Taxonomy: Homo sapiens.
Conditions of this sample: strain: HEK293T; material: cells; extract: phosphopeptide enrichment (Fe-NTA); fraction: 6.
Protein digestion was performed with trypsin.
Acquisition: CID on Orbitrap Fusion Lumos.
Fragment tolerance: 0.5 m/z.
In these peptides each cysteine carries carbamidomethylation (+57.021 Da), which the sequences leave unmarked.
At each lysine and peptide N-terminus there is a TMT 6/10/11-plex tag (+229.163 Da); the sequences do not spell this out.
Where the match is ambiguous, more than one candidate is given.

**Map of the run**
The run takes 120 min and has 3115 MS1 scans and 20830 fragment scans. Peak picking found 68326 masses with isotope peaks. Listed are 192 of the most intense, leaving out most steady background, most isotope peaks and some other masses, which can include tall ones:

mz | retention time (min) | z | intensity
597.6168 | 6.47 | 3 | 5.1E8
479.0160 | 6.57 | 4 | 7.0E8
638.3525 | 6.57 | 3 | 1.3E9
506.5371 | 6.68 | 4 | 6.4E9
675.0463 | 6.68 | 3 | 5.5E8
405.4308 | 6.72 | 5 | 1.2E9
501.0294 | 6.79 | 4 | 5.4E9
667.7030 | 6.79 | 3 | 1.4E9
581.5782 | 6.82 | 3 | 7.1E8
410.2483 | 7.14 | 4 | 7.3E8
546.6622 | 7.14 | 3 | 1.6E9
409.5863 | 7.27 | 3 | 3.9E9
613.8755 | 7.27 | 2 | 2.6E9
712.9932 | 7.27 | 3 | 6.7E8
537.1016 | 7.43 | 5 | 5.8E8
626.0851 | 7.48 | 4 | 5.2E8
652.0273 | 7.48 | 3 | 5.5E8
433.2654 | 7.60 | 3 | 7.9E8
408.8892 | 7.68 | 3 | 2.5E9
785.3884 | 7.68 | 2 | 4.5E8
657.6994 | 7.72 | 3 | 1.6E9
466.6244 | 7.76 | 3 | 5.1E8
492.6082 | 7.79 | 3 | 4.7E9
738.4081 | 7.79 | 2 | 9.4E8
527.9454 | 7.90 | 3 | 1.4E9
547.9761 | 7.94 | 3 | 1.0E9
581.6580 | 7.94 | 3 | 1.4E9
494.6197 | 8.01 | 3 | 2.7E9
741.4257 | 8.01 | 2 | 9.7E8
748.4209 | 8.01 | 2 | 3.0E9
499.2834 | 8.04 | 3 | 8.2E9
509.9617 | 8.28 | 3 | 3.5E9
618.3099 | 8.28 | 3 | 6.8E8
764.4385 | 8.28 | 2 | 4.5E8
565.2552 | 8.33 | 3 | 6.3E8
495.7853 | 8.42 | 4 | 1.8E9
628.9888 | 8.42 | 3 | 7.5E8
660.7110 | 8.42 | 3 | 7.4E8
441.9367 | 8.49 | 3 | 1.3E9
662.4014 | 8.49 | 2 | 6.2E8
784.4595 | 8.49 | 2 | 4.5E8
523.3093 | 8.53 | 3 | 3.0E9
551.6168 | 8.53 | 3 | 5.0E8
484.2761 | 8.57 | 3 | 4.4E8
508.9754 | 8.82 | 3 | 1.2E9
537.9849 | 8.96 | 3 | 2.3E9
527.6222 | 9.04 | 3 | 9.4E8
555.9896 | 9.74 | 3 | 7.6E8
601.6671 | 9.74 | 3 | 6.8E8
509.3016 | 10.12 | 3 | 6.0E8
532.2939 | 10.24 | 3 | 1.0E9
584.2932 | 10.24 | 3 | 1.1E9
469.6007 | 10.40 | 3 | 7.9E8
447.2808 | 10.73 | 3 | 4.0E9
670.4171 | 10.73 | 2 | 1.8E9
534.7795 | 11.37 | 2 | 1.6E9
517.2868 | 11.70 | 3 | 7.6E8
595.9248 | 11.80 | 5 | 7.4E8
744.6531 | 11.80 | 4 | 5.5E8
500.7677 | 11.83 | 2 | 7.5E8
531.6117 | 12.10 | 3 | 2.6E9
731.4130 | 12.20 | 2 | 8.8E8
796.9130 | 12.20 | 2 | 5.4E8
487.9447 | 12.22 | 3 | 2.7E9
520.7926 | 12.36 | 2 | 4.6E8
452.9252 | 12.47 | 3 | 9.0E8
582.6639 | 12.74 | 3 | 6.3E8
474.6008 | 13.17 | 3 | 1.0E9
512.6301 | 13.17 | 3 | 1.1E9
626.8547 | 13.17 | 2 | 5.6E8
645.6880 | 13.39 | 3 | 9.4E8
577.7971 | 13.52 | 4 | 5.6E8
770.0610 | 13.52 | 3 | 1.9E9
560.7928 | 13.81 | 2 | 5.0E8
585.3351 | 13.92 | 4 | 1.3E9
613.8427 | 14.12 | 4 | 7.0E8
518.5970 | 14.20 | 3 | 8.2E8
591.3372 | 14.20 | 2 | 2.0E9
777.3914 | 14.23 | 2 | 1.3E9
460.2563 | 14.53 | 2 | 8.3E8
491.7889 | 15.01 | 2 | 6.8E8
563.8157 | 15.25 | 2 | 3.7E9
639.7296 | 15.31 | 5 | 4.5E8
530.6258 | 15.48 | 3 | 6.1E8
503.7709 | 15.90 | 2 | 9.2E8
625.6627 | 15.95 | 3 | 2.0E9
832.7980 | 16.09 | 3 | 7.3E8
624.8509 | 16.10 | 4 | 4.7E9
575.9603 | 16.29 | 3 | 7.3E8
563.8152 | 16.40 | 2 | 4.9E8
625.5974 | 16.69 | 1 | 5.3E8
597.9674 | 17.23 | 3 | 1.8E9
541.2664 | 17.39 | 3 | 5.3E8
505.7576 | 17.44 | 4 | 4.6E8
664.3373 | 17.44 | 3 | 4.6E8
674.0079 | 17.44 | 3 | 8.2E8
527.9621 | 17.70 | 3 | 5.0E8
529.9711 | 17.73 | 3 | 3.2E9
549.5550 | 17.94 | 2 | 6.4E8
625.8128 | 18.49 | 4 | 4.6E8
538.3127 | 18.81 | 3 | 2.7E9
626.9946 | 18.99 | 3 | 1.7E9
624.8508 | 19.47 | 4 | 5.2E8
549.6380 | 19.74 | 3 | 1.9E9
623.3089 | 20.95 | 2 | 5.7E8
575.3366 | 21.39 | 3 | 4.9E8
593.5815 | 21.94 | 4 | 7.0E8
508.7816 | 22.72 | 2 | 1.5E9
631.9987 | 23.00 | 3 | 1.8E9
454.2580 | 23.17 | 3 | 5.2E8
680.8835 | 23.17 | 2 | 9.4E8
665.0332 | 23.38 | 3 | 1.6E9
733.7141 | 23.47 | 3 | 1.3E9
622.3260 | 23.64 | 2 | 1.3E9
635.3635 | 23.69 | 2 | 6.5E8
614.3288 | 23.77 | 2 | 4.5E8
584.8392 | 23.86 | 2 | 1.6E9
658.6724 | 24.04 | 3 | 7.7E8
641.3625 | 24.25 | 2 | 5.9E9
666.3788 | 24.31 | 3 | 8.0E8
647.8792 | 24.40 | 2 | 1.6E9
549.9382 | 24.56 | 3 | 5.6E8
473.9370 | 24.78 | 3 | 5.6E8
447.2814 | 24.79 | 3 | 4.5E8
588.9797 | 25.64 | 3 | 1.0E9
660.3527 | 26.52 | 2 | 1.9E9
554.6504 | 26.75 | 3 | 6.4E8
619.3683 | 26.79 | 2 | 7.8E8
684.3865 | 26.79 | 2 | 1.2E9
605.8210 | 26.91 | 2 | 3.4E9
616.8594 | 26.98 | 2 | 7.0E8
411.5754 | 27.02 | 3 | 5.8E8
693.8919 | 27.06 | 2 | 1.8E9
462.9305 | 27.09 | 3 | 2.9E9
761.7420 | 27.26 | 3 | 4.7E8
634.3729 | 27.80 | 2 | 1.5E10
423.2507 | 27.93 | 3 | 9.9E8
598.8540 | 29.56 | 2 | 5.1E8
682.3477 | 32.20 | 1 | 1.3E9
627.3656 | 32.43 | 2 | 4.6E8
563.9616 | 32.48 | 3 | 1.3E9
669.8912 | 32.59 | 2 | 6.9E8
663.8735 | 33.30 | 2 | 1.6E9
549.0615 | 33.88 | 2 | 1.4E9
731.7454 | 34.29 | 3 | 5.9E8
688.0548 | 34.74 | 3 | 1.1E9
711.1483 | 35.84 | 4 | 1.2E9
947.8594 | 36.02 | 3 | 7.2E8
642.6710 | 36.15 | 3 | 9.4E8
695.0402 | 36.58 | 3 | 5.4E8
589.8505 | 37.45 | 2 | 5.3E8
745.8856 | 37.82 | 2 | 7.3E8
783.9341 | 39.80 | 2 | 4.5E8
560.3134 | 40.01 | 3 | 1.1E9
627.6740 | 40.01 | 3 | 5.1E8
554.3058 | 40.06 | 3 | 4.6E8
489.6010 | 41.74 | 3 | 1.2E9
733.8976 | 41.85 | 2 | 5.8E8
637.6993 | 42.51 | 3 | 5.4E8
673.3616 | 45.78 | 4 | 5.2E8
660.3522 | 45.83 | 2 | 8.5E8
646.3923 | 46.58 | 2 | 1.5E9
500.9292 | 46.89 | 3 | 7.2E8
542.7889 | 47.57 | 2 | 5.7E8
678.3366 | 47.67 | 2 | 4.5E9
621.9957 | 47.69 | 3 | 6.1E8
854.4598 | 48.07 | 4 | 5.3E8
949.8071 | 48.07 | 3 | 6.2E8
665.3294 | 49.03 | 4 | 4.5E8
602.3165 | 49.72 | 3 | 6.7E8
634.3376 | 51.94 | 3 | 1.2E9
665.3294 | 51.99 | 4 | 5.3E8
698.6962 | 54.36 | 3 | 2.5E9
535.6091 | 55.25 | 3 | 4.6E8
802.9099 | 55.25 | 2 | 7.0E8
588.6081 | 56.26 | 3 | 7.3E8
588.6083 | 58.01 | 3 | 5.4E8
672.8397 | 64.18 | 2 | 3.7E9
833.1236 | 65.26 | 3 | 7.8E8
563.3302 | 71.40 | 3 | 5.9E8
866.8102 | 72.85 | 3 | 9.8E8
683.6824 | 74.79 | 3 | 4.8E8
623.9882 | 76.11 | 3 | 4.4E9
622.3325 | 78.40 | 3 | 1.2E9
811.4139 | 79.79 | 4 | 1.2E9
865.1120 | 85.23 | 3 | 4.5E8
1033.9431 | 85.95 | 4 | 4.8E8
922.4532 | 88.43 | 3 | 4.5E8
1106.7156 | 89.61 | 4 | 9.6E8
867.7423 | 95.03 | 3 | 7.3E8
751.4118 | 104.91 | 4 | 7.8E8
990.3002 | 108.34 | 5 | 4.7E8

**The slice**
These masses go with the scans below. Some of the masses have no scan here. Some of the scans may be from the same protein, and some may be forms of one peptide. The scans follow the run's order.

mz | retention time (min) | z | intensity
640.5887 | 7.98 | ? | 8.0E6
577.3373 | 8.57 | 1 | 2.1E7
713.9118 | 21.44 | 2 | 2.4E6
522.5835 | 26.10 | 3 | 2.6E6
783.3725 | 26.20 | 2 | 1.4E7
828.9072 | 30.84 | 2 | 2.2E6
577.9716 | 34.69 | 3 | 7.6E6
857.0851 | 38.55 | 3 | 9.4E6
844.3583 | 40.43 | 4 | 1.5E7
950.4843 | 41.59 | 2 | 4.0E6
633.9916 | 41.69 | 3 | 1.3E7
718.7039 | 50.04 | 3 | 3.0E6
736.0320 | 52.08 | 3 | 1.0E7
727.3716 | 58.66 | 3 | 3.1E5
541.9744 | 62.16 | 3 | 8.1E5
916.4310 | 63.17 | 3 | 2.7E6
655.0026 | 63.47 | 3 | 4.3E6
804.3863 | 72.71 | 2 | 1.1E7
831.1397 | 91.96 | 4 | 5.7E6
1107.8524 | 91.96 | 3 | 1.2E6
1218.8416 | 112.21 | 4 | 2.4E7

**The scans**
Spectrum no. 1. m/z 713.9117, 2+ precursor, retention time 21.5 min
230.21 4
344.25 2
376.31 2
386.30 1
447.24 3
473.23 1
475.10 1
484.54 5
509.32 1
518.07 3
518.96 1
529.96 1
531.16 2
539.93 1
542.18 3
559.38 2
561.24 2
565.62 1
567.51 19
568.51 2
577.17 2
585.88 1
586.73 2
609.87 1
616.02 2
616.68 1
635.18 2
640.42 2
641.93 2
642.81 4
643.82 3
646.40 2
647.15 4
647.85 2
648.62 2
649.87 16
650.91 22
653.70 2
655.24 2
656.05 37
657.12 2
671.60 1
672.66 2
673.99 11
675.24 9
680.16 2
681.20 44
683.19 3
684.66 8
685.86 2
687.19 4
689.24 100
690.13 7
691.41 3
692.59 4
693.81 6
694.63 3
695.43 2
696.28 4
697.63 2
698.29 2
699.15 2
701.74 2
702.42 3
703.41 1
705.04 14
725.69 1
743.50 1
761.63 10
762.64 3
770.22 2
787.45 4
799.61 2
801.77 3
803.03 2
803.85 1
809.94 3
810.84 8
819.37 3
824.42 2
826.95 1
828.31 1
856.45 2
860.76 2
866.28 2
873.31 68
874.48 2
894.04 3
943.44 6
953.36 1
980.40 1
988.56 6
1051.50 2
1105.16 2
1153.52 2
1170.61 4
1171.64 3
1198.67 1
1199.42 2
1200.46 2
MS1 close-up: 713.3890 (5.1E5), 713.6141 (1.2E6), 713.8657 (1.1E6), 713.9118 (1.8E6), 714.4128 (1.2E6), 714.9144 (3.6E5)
Peak labels: 705.04 (precursor-H2O^2); 943.44 (y7-H3PO4); 787.45 (y5); 542.18 (b3-H3PO4); 447.24 (y2); 561.24 (y3); 376.31 (y1)
Peptide candidates:
- RSS(ph)LLNAK (confidence 40%)
- RS(ph)SLLNAK (confidence 30%)
- RSS(ph)ILNAK (confidence 20%)
Source protein: Rap guanine nucleotide exchange factor 6 (RAPGEF6, Q8TEU7) (or a close relative)

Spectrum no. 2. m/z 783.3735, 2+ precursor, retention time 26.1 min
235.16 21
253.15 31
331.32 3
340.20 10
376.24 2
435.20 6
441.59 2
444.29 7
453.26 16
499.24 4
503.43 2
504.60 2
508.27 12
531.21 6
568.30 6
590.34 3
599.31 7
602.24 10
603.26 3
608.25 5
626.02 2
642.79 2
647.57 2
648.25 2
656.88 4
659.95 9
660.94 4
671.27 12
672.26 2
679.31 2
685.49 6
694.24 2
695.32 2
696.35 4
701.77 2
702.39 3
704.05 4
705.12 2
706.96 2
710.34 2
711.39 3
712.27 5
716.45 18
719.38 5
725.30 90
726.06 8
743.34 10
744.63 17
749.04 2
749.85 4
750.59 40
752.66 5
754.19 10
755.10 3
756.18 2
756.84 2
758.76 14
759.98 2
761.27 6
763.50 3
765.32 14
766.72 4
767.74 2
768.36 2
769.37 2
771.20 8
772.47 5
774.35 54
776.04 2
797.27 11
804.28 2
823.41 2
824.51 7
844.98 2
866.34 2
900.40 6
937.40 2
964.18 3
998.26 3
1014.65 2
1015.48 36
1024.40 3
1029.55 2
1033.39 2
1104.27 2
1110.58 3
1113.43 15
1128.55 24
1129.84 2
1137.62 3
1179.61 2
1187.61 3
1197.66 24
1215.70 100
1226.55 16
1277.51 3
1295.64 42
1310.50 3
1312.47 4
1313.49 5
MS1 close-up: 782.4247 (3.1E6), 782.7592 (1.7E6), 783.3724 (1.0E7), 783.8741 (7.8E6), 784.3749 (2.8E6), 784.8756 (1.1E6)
Peak labels: 1215.70 (b10-H3PO4); 774.35 (precursor-H2O^2); 1295.64 (b10-H2O); 1015.48 (b8-H3PO4); 253.15 (y2); 1128.55 (b9-H3PO4); 235.16 (y2-H2O); 1226.55 (b9); 453.26 (y4); 1113.43 (b8); 671.27 (b5-H3PO4); 797.27 (y7); 602.24 (b4); 340.20 (y3); 444.29 (b2); 435.20 (y4-H2O); 568.30 (y5); 531.21 (b3); 900.40 (b7-H3PO4); 1313.49 (b10); 772.47 (b6-H3PO4); 696.35 (y6); 1024.40 (y10-H3PO4); 331.32 (b1); 603.26 (b4+i); 1137.62 (y11-H3PO4); 937.40 (y9-H3PO4); 672.26 (b5-H3PO4+i); 866.34 (y8-H3PO4)
Peptide candidates:
- TLSAS(ph)TQDLSPH (confidence 98%)
Source protein: Kinesin light chain 3 (KLC3, Q6P597)

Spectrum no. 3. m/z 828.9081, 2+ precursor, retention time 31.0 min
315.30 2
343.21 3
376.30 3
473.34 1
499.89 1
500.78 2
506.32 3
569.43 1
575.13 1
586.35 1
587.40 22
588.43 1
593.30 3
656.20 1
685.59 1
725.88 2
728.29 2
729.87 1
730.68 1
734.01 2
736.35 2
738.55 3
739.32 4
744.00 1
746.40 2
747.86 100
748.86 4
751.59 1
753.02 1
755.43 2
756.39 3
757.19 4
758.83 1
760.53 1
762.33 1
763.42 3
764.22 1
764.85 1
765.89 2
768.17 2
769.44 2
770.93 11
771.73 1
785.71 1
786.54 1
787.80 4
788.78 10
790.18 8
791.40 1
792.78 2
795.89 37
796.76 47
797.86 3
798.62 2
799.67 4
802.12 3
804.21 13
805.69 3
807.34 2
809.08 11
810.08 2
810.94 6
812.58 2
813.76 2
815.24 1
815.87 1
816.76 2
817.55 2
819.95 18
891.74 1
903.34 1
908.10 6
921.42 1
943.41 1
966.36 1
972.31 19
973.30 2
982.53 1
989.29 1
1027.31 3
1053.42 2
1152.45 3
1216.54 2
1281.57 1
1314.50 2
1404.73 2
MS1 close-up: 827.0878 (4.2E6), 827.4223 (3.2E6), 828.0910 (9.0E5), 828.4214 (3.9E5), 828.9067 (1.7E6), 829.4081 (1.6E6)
Peak labels: 587.40 (y3); 972.31 (b6-H3PO4); 819.95 (precursor-H2O^2); 343.21 (b1); 593.30 (b3); 738.55 (b4-H2O); 506.32 (b2); 756.39 (b4); 376.30 (y1); 1216.54 (y8-H3PO4); 1053.42 (y7-H3PO4); 973.30 (b6-H3PO4+i); 588.43 (y3+i)
Peptide candidates:
- IYSYM(ox)S(ph)PNK (confidence 99%)
Source protein: N-lysine methyltransferase KMT5A (KMT5A, Q9NQR1)

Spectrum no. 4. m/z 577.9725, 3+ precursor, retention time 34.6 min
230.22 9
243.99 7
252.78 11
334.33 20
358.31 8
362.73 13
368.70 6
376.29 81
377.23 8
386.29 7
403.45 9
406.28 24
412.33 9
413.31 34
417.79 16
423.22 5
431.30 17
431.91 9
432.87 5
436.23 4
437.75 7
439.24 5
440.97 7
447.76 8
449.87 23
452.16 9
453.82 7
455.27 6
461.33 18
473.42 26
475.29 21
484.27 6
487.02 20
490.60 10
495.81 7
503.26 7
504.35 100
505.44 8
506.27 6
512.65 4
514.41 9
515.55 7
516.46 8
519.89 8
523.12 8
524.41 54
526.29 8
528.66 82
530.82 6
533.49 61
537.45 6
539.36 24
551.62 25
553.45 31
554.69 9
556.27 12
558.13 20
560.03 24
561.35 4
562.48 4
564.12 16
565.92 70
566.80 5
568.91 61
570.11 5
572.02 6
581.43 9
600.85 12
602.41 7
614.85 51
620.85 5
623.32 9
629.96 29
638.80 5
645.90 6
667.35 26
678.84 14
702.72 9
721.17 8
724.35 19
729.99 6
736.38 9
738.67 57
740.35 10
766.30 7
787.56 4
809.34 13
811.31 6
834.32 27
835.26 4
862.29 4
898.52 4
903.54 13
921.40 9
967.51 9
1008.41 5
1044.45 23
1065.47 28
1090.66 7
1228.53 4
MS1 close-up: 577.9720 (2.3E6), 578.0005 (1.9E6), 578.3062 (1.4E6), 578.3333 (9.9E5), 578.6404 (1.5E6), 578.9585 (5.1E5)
Peak labels: 504.35 (y2); 376.29 (y1); 565.92 (b9-H3PO4^2); 533.49 (b8^2); 524.41 (b8-H2O^2 or b3-H3PO4); 614.85 (b9^2); 629.96 (b10-H3PO4^2); 1065.47 (b8); 834.32 (b5); 667.35 (y3); 406.28 (y5^2); 449.87 (y6^2); 334.33 (y3^2); 724.35 (y4); 461.33 (b6^2); 417.79 (b5^2); 678.84 (b10^2 or y10-H2O^2); 362.73 (y4^2); 556.27 (y8^2); 252.78 (y2^2); 623.32 (b4-H3PO4); 412.33 (b6-H3PO4^2); 452.16 (b6-H2O^2); 921.40 (b6); 736.38 (b5-H3PO4); 967.51 (b8-H3PO4); 377.23 (y1+i); 505.44 (y2+i); 484.27 (b8-H3PO4^2); 368.70 (b5-H3PO4^2); 455.27 (b2); 1008.41 (b7); 638.80 (y10-H3PO4^2); 1228.53 (b9); 835.26 (b5+i); 898.52 (y6)
Peptide candidates:
- QPS(ph)VLSSGYQK (confidence 99%)
Source protein: Torsin-1A-interacting protein 1 (TOR1AIP1, Q5JTV8)

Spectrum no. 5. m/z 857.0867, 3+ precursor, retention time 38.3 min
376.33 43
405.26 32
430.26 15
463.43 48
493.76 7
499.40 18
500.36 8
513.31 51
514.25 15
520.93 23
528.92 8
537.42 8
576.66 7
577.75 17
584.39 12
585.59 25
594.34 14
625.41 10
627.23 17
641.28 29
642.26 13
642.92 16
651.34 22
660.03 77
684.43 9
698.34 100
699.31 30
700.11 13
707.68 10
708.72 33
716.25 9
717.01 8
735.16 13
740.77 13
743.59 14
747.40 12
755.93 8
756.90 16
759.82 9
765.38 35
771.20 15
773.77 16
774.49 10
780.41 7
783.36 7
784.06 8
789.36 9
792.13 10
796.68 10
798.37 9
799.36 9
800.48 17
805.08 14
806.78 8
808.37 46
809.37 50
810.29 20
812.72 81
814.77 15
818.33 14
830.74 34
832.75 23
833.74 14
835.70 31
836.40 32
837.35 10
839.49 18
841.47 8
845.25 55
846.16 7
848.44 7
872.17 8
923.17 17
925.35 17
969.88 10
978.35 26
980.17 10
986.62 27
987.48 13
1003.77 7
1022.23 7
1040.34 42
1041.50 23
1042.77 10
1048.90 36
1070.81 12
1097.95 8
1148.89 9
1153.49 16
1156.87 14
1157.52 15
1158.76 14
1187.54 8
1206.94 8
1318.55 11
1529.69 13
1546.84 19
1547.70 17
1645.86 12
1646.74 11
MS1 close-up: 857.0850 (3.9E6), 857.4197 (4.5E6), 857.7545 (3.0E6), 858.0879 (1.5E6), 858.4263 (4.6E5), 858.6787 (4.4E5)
Peak labels: 698.34 (y5); 660.03 (b11-H3PO4^2); 513.31 (y2); 463.43 (y7^2); 808.37 (y6-H2O); 376.33 (y1); 1040.34 (y8); 1048.90 (b19-H3PO4^2); 765.38 (b12^2); 708.72 (b11^2); 699.31 (y5+i); 641.28 (y4); 520.93 (y8^2); 1041.50 (y8+i); 627.23 (b4-H2O); 925.35 (y7); 800.48 (y13^2); 1153.49 (y9 or b9-H2O); 642.92 (y10^2); 773.77 (b13-H3PO4^2); 430.26 (b2); 514.25 (y2+i); 594.34 (b10-H3PO4^2 or y14^3); 743.59 (y12^2); 642.26 (y4+i); 1529.69 (b12); 584.39 (y3); 1070.81 (y18^2); 1318.55 (b11-H3PO4); 980.17 (b18-H3PO4^2); 716.25 (b12-H3PO4^2); 789.36 (b6); 1187.54 (b10-H3PO4); 1097.95 (b19^2); 493.76 (b8-H3PO4^2)
Peptide candidates:
- SLSQGST(ph)NSNMLDVQGGAHK (confidence 35%)
- SLS(ph)QGSTNSNMLDVQGGAHK (confidence 20%)
- SLSQGS(ph)TNSNMLDVQGGAHK (confidence 15%)
- S(ph)LSQGSTNSNMLDVQGGAHK (confidence 15%)
Source protein: Rap guanine nucleotide exchange factor 6 (RAPGEF6, Q8TEU7)

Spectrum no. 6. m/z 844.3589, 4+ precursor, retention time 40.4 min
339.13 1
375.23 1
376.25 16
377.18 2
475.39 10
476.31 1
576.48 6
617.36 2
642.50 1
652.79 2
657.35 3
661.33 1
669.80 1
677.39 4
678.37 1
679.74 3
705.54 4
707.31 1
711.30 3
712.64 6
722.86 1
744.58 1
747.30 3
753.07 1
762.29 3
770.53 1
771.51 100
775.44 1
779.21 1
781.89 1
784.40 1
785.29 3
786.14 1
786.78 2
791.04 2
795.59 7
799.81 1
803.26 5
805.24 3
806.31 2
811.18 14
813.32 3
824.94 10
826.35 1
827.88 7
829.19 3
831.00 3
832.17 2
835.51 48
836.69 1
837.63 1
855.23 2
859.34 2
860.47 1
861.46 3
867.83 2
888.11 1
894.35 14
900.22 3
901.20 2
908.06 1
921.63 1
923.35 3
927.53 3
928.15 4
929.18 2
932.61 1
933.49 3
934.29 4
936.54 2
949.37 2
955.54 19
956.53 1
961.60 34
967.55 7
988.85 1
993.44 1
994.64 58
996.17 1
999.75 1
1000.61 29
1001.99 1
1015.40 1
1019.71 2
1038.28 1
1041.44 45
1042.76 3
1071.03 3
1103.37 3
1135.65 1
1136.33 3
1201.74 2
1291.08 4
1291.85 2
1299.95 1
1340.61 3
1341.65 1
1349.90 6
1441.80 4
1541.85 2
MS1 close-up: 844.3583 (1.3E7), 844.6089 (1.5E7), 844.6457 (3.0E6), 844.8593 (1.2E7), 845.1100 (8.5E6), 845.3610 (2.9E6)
Peak labels: 376.25 (y1); 475.39 (y2); 576.48 (y3); 677.39 (y4); 933.49 (y7-NH3); 377.18 (y1+i); 476.31 (y2+i); 678.37 (y4+i)
Peptide candidates:
- VNFS(ph)EEGET(ph)EEDDQDSSHSSVTTVK (confidence 25%)
- VNFS(ph)EEGETEEDDQDS(ph)SHSSVTTVK (confidence 20%)
- VNFS(ph)EEGETEEDDQDSS(ph)HSSVTTVK (confidence 15%)
- VNFS(ph)EEGETEEDDQDSSHS(ph)SVTTVK (confidence 15%)
- anything else (confidence 25%)
Source protein: Torsin-1A-interacting protein 1 (TOR1AIP1, Q5JTV8), if the peptide is right

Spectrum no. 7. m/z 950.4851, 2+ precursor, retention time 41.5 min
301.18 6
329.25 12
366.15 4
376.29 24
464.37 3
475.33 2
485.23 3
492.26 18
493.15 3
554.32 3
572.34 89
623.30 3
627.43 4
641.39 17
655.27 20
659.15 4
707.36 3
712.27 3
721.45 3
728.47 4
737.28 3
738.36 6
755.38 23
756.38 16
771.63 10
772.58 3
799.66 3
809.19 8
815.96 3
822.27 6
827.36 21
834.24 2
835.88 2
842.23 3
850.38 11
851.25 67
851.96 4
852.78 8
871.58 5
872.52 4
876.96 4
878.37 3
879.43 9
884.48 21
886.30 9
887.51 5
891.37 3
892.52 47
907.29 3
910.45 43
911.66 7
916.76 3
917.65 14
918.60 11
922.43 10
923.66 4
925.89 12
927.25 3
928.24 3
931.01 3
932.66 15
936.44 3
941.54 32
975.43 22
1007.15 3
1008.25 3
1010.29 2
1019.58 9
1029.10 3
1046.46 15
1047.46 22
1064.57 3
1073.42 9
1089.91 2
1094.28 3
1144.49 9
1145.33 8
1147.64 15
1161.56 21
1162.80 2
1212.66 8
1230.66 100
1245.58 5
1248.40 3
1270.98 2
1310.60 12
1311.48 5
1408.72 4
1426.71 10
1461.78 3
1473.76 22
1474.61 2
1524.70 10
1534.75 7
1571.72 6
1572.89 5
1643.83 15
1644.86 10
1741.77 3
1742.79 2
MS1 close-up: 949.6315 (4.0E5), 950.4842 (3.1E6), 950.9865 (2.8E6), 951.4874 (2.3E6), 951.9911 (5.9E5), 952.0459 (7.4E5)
Peak labels: 1230.66 (b9-H3PO4); 572.34 (y3); 941.54 (precursor-H2O^2); 376.29 (y1); 755.38 (y5-H3PO4); 1047.46 (b7); 1473.76 (y11-H3PO4); 975.43 (y7-H3PO4); 827.36 (b5); 1161.56 (b8); 884.48 (b6); 655.27 (b3); 492.26 (b2); 641.39 (y4-H3PO4); 756.38 (b4); 1147.64 (y9-H3PO4); 1046.46 (y8-H3PO4); 329.25 (b1); 1310.60 (y10-H3PO4 or b9-H2O); 1524.70 (b11); 1426.71 (b11-H3PO4); 1144.49 (y8); 1073.42 (y7); 1145.33 (y8+i); 1571.72 (y11); 738.36 (b4-H2O); 301.18 (a1); 1572.89 (y11+i); 1245.58 (y9); 627.43 (a3); 728.47 (a4); 554.32 (y3-H2O); 493.15 (b2+i); 721.45 (y4-H2O); 464.37 (a2); 623.30 (y9^2); 475.33 (y2); 1474.61 (y11-H3PO4+i)
Peptide candidates:
- VYYTAGYNS(ph)PVK (confidence 99%)
Source protein: Heme-binding protein 2 (HEBP2, Q9Y5Z4)

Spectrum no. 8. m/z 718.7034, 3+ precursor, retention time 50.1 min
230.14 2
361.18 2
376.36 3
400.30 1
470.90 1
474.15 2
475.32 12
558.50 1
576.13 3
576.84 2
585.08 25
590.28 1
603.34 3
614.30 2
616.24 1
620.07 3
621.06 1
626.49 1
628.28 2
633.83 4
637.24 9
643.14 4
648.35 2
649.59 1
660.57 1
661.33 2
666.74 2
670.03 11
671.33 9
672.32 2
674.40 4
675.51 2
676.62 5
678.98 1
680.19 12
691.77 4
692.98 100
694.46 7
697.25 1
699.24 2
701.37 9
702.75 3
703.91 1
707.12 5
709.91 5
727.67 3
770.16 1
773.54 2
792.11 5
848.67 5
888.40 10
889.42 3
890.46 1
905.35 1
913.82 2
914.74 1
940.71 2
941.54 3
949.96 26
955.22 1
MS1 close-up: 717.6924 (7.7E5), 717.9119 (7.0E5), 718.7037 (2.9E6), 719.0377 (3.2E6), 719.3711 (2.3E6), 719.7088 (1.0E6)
Peak labels: 692.98 (b10^2); 585.08 (y8-H3PO4^2); 670.03 (b13^3); 888.40 (b6); 637.24 (b13-H3PO4^3); 671.33 (y4-H3PO4); 792.11 (y12-H3PO4^2); 848.67 (y13-H3PO4^2); 674.40 (b4); 633.83 (y8^2); 889.42 (b6+i); 603.34 (b3); 727.67 (y11-H3PO4^2); 773.54 (b5); 675.51 (b4+i); 474.15 (b2); 940.71 (y6-H3PO4)
Peptide candidates:
- MIEAVDNNLRPKS(ph)E (confidence 99%)
Source protein: Anoctamin-6 (ANO6, Q4KMQ2)

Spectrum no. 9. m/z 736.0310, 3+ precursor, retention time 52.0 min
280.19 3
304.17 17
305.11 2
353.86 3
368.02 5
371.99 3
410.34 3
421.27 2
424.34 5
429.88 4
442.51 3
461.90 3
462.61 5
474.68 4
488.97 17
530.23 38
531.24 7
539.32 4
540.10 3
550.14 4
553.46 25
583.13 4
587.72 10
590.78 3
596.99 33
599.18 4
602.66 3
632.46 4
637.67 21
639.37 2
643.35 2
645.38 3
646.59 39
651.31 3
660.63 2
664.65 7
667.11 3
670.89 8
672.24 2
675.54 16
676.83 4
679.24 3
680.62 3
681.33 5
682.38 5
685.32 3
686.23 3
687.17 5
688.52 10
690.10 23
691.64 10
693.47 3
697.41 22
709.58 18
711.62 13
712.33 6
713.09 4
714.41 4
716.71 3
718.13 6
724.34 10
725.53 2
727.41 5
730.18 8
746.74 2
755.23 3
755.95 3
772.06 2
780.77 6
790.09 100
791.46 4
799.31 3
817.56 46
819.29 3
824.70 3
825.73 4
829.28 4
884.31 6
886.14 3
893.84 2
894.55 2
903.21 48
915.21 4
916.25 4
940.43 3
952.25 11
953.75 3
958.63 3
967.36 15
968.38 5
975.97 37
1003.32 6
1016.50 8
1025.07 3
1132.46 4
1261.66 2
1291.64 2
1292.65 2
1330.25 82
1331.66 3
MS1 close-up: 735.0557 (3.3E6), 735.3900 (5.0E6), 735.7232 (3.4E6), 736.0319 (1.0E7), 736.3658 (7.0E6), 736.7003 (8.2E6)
Peak labels: 790.09 (b10-H3PO4^2); 903.21 (b12-H3PO4^2); 646.59 (b7^2); 530.23 (y4); 596.99 (b6^2); 553.46 (b5^2); 690.10 (b8^2); 697.41 (y5); 637.67 (b7-H2O^2); 488.97 (b4^2); 304.17 (y2); 967.36 (b13-H3PO4^2); 952.25 (b12^2); 587.72 (b1); 531.24 (y4+i); 1261.66 (y11-H3PO4)
Peptide candidates:
- KFLEESVSMS(ph)PEER (confidence 99%)
Source protein: Ubiquitin carboxyl-terminal hydrolase isozyme L3 (UCHL3, P15374)

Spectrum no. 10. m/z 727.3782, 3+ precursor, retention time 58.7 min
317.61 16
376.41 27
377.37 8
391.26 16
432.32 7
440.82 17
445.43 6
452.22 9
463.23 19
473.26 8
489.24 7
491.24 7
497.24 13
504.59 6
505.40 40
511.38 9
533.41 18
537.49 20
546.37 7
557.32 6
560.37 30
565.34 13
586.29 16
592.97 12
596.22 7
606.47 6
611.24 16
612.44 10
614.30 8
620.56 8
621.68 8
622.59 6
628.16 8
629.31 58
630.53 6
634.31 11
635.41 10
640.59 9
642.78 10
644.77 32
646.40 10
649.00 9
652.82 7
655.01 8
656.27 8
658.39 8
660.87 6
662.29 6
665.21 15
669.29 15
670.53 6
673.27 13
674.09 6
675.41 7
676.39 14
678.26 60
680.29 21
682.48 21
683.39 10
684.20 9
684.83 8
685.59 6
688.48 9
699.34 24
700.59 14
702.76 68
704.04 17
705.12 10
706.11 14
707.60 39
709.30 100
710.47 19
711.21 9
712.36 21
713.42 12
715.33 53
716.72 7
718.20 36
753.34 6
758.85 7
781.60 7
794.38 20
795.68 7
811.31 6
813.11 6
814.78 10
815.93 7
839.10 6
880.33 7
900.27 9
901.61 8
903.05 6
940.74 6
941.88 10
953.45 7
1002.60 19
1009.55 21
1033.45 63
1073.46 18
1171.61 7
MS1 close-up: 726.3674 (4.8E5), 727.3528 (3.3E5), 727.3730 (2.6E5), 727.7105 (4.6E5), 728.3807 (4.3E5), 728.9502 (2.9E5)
Peak labels: 505.40 (b7^2); 644.77 (b10-H3PO4^2); 1009.55 (b7); 794.38 (y8); 537.49 (y11-H3PO4^2 or y10^2); 440.82 (b6^2); 391.26 (b5^2 or y11^3); 586.29 (y11^2); 497.24 (b3); 634.31 (b4); 432.32 (y9-H3PO4^2); 596.22 (y6); 781.60 (b5); 1171.61 (y11); 940.74 (y17^2)
Peptide candidates:
- APVHFVEPLS(ph)PTGVAGHR (confidence 95%)
Source protein: Calmodulin-regulated spectrin-associated protein 1 (CAMSAP1, Q5T5Y3)

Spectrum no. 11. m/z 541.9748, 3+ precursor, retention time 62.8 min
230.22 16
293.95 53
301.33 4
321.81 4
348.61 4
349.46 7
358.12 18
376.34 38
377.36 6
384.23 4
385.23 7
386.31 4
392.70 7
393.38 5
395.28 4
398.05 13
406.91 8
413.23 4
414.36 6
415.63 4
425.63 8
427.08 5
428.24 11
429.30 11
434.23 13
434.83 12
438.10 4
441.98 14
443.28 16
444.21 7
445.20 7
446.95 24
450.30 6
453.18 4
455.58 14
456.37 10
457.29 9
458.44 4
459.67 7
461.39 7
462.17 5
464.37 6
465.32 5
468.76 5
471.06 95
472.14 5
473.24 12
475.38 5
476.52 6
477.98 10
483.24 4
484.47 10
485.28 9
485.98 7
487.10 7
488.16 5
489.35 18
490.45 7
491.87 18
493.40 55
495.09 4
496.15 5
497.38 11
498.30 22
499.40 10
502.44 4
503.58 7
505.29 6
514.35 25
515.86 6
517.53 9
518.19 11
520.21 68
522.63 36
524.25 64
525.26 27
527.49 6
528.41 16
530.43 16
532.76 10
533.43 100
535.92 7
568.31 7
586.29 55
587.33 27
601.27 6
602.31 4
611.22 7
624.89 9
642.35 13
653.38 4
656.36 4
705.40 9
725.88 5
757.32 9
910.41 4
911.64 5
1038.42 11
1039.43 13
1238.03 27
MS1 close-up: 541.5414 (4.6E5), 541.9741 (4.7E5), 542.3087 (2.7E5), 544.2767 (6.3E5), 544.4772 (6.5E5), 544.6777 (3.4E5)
Peak labels: 471.06 (b7-H3PO4^2); 520.21 (b7^2); 586.29 (y3); 293.95 (y3^2); 376.34 (y1); 587.33 (y3+i); 446.95 (b6-H2O^2); 358.12 (y1-H2O or y4^2); 489.35 (y2); 455.58 (b6^2); 1038.42 (b7); 428.24 (a2 or y6-H3PO4^2); 624.89 (b9^2); 406.91 (b6-H3PO4^2); 490.45 (y2+i); 377.36 (y1+i); 393.38 (y5^2); 910.41 (b6)
Peptide candidates:
- LLSES(ph)AQPLK (confidence 60%)
- LLS(ph)ESAQPLK (confidence 40%)
Source protein: Thioredoxin-related transmembrane protein 1 (TMX1, Q9H3N1)

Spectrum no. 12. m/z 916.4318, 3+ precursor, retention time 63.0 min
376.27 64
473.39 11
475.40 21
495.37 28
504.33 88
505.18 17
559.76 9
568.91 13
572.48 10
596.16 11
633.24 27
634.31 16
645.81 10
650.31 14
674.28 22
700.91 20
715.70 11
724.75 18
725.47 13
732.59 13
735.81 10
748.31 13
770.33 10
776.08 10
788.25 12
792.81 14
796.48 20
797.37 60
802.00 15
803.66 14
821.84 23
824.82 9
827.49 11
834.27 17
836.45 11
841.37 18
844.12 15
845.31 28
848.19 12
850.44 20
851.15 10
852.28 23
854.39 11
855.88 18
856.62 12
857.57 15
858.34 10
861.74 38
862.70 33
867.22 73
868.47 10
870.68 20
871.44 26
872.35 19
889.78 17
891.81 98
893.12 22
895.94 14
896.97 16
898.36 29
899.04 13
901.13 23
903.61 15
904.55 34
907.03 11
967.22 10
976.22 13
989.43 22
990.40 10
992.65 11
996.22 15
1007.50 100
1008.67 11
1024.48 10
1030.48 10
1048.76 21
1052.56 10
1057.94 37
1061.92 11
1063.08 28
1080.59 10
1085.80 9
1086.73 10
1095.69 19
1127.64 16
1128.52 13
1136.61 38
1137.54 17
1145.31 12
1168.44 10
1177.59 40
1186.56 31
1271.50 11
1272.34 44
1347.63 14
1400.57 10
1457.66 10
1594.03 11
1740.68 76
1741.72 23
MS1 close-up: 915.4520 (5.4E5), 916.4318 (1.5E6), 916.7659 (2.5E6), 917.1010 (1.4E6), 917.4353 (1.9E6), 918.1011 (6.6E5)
Peak labels: 1007.50 (y7); 504.33 (y7^2); 1740.68 (b13); 376.27 (y1); 797.37 (b12-H2O^2); 1177.59 (b19-H2O^2); 861.74 (b13-H2O^2); 1136.61 (y8); 1057.94 (b16^2); 1186.56 (b19^2); 633.24 (y4); 1741.72 (b13+i); 821.84 (b13-H3PO4^2); 674.28 (b10^2); 475.40 (y2); 796.48 (y5); 870.68 (b13^2 or b14-H3PO4^2); 700.91 (y10^2); 724.75 (b11^2); 802.00 (y12^2); 650.31 (y9^2); 568.91 (y8^2); 1008.67 (y7+i)
Peptide candidates:
- SWTSS(ph)SSLSDTYEPNYGTVK (confidence 25%)
- SWTSSS(ph)SLSDTYEPNYGTVK (confidence 20%)
- SWTS(ph)SSSLSDTYEPNYGTVK (confidence 15%)
- SWT(ph)SSSSLSDTYEPNYGTVK (confidence 15%)
- anything else (confidence 25%)
Source protein: Rap guanine nucleotide exchange factor 6 (RAPGEF6, Q8TEU7), if the peptide is right

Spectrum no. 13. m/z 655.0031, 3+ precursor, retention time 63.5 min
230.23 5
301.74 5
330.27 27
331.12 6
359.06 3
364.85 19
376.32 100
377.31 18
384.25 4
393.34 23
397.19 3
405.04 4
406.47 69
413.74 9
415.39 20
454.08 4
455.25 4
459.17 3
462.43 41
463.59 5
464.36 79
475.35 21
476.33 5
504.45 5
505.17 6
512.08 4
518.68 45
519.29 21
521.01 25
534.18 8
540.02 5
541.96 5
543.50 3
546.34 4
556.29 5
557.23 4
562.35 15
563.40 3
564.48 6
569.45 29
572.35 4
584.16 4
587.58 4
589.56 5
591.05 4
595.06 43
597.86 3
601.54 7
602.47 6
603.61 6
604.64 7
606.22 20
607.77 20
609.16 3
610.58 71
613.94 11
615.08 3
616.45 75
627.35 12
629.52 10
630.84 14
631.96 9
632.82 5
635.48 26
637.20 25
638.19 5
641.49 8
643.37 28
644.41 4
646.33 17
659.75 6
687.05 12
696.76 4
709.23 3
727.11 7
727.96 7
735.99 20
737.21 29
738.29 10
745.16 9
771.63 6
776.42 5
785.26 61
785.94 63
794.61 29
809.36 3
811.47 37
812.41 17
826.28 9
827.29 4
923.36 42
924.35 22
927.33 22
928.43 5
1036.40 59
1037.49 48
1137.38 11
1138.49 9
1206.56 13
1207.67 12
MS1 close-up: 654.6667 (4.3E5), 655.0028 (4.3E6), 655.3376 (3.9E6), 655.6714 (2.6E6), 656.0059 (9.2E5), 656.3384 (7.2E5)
Peak labels: 376.32 (y1); 464.36 (y6^2); 785.26 (b11-H2O^2); 1036.40 (b6); 1037.49 (b6+i); 518.68 (b6^2); 923.36 (b5); 737.21 (b4); 569.45 (b7^2); 794.61 (b11^2); 330.27 (y4^2); 521.01 (y7^2); 927.33 (y6); 924.35 (b5+i); 475.35 (y2); 415.39 (y6-H3PO4^2); 364.85 (y5-H3PO4^2); 377.31 (y1+i); 562.35 (y3); 1206.56 (b8-H3PO4); 1207.67 (b8-H3PO4+i); 613.94 (y8^2); 1137.38 (b7); 738.29 (b4+i); 1138.49 (b7+i); 826.28 (y5); 413.74 (y5^2); 745.16 (b10^2 or b11-H3PO4^2); 928.43 (y6+i); 476.33 (y2+i); 827.29 (y5+i); 563.40 (y3+i); 609.16 (b3)
Peptide candidates:
- SEYQWITS(ph)PSVK (confidence 99%)
Source protein: Centrosomal protein of 78 kDa (CEP78, Q5JTW2)

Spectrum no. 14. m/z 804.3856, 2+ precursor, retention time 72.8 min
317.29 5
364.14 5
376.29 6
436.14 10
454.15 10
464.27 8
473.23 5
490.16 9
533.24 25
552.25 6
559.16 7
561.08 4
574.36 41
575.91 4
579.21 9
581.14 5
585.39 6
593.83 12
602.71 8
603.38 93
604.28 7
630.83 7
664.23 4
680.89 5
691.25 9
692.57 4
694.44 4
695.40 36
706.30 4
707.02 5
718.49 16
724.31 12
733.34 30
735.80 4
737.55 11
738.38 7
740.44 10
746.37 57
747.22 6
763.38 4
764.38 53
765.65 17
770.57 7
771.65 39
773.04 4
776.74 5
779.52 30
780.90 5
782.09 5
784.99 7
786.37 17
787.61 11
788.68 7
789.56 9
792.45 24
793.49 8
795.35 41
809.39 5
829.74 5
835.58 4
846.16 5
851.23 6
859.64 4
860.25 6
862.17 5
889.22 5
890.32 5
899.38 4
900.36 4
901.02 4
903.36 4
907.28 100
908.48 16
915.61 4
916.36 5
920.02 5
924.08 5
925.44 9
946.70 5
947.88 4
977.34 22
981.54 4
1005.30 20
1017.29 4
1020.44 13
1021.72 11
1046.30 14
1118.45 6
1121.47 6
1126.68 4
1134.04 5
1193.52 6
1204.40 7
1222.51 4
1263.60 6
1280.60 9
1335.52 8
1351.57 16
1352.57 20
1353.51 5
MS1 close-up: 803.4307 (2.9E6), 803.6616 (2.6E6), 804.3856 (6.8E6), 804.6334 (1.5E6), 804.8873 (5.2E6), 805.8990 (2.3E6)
Peak labels: 907.28 (b6-H3PO4); 603.38 (y5); 795.35 (precursor-H2O^2); 533.24 (b3-H3PO4); 792.45 (b5-H3PO4); 977.34 (y8); 1005.30 (b6); 718.49 (y6); 1046.30 (y9-H3PO4); 1020.44 (b7-H3PO4); 436.14 (a2); 490.16 (y4); 793.49 (b5-H3PO4+i); 1335.52 (b10-H3PO4); 464.27 (b2); 604.28 (y5+i); 1121.47 (b8-H3PO4); 585.39 (y5-H2O); 1193.52 (y10-H3PO4); 1118.45 (b7); 473.23 (y4-NH3); 317.29 (b1); 664.23 (b4-H3PO4); 1222.51 (b9-H3PO4)
Peptide candidates:
- SFS(ph)MQDLTTIR (confidence 99%)
Source protein: Receptor expression-enhancing protein 1 (REEP1, Q9H902)

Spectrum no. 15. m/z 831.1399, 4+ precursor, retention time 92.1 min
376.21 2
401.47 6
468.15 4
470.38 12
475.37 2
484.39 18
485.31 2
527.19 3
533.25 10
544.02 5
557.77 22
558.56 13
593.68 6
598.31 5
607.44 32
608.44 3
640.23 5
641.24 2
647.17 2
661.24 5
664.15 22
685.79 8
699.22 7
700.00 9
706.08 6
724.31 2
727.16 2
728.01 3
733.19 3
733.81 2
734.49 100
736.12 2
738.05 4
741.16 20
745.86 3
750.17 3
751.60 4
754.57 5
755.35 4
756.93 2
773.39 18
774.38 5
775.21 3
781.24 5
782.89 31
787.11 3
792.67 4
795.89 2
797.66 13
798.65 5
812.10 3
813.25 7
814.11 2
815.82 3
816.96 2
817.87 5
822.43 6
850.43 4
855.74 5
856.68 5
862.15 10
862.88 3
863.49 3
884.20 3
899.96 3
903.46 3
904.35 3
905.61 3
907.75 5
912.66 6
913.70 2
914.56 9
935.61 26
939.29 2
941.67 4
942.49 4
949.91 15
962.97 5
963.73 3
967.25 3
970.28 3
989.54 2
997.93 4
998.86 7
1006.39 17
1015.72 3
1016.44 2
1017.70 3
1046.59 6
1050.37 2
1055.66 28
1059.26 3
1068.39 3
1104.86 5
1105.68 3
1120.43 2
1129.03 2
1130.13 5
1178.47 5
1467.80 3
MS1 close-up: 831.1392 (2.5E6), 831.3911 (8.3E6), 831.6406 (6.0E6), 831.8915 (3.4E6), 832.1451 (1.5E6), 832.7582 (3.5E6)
Peak labels: 607.44 (b9^2); 557.77 (b8^2); 664.15 (b10^2); 741.16 (b12-H2O^2); 773.39 (b5); 484.39 (b7^2); 1006.39 (b17-H2O^2 or y19-H3PO4^2); 797.66 (b13-H2O^2); 470.38 (y4-H3PO4); 862.15 (b22^3); 774.38 (b5+i); 1068.39 (y9)
Peptide candidates:
- DSLLDGHFVLATLSDTDSHSQDLGS(ph)PER (confidence 98%)
Source protein: Cell cycle checkpoint control protein RAD9A (RAD9A, Q99638)

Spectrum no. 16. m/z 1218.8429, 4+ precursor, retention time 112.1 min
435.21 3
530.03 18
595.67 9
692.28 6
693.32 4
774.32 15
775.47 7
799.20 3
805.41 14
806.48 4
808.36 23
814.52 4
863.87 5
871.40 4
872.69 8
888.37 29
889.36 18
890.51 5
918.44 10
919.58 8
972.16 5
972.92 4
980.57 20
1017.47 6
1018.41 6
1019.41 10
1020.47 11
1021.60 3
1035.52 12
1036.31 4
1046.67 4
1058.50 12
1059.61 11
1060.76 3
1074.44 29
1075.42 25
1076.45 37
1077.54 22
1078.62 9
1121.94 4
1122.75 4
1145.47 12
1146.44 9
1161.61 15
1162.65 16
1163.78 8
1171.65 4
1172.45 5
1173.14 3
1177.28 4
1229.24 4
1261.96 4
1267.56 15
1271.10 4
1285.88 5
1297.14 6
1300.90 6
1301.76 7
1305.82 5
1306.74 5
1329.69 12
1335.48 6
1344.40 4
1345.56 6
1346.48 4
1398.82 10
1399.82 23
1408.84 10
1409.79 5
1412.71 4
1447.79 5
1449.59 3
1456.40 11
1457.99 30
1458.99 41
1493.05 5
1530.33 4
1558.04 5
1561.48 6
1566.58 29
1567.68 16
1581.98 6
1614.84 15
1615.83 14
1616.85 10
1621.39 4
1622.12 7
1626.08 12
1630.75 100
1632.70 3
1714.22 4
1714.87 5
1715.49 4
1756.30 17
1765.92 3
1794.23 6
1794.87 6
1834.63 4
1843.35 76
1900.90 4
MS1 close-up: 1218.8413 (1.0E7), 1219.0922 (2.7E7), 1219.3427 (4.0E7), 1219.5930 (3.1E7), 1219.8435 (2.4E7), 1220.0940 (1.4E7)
Peak labels: none made
Peptide candidates: none found

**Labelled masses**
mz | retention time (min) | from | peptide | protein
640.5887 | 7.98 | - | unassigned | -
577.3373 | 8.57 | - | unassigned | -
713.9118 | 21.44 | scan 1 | RSS(ph)LLNAK (site uncertain) | RAPGEF6 (or a close relative)
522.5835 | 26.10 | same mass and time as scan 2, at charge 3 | TLSAS(ph)TQDLSPH | KLC3
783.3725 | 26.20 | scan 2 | TLSAS(ph)TQDLSPH | KLC3
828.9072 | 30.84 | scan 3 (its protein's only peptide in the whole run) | IYSYM(ox)S(ph)PNK | KMT5A (rests on one peptide)
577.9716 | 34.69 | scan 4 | QPS(ph)VLSSGYQK | TOR1AIP1
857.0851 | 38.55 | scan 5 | SLSQGST(ph)NSNMLDVQGGAHK (site uncertain) | RAPGEF6
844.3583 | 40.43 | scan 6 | VNFS(ph)EEGET(ph)EEDDQDSSHSSVTTVK (only a guess) | TOR1AIP1, if the peptide is right
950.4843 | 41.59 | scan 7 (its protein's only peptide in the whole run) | VYYTAGYNS(ph)PVK | HEBP2 (rests on one peptide)
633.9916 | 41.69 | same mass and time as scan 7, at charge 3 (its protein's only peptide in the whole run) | VYYTAGYNS(ph)PVK | HEBP2 (rests on one peptide)
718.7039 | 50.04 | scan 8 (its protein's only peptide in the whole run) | MIEAVDNNLRPKS(ph)E | ANO6 (rests on one peptide)
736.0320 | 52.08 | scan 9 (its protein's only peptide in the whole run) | KFLEESVSMS(ph)PEER | UCHL3 (rests on one peptide)
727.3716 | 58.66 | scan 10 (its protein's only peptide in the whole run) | APVHFVEPLS(ph)PTGVAGHR | CAMSAP1 (rests on one peptide)
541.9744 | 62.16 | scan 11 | LLSES(ph)AQPLK (site uncertain) | TMX1
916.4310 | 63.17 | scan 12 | SWTSS(ph)SSLSDTYEPNYGTVK (only a guess) | RAPGEF6, if the peptide is right
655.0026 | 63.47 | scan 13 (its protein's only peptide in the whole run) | SEYQWITS(ph)PSVK | CEP78 (rests on one peptide)
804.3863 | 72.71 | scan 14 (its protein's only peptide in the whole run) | SFS(ph)MQDLTTIR | REEP1 (rests on one peptide)
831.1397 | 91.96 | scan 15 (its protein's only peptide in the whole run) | DSLLDGHFVLATLSDTDSHSQDLGS(ph)PER | RAD9A (rests on one peptide)
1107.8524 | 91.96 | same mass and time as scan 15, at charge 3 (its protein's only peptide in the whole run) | DSLLDGHFVLATLSDTDSHSQDLGS(ph)PER | RAD9A (rests on one peptide)
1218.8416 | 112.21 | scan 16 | unassigned | -

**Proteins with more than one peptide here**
- Scans 1 and 5: 2 peptides of Rap guanine nucleotide exchange factor 6 (RAPGEF6, Q8TEU7). These scans cover residues 1068-1087 and 1092-1099 of its 1601 residues. 1 of the peptides could also come from a close relative. Scan 12 may belong here too.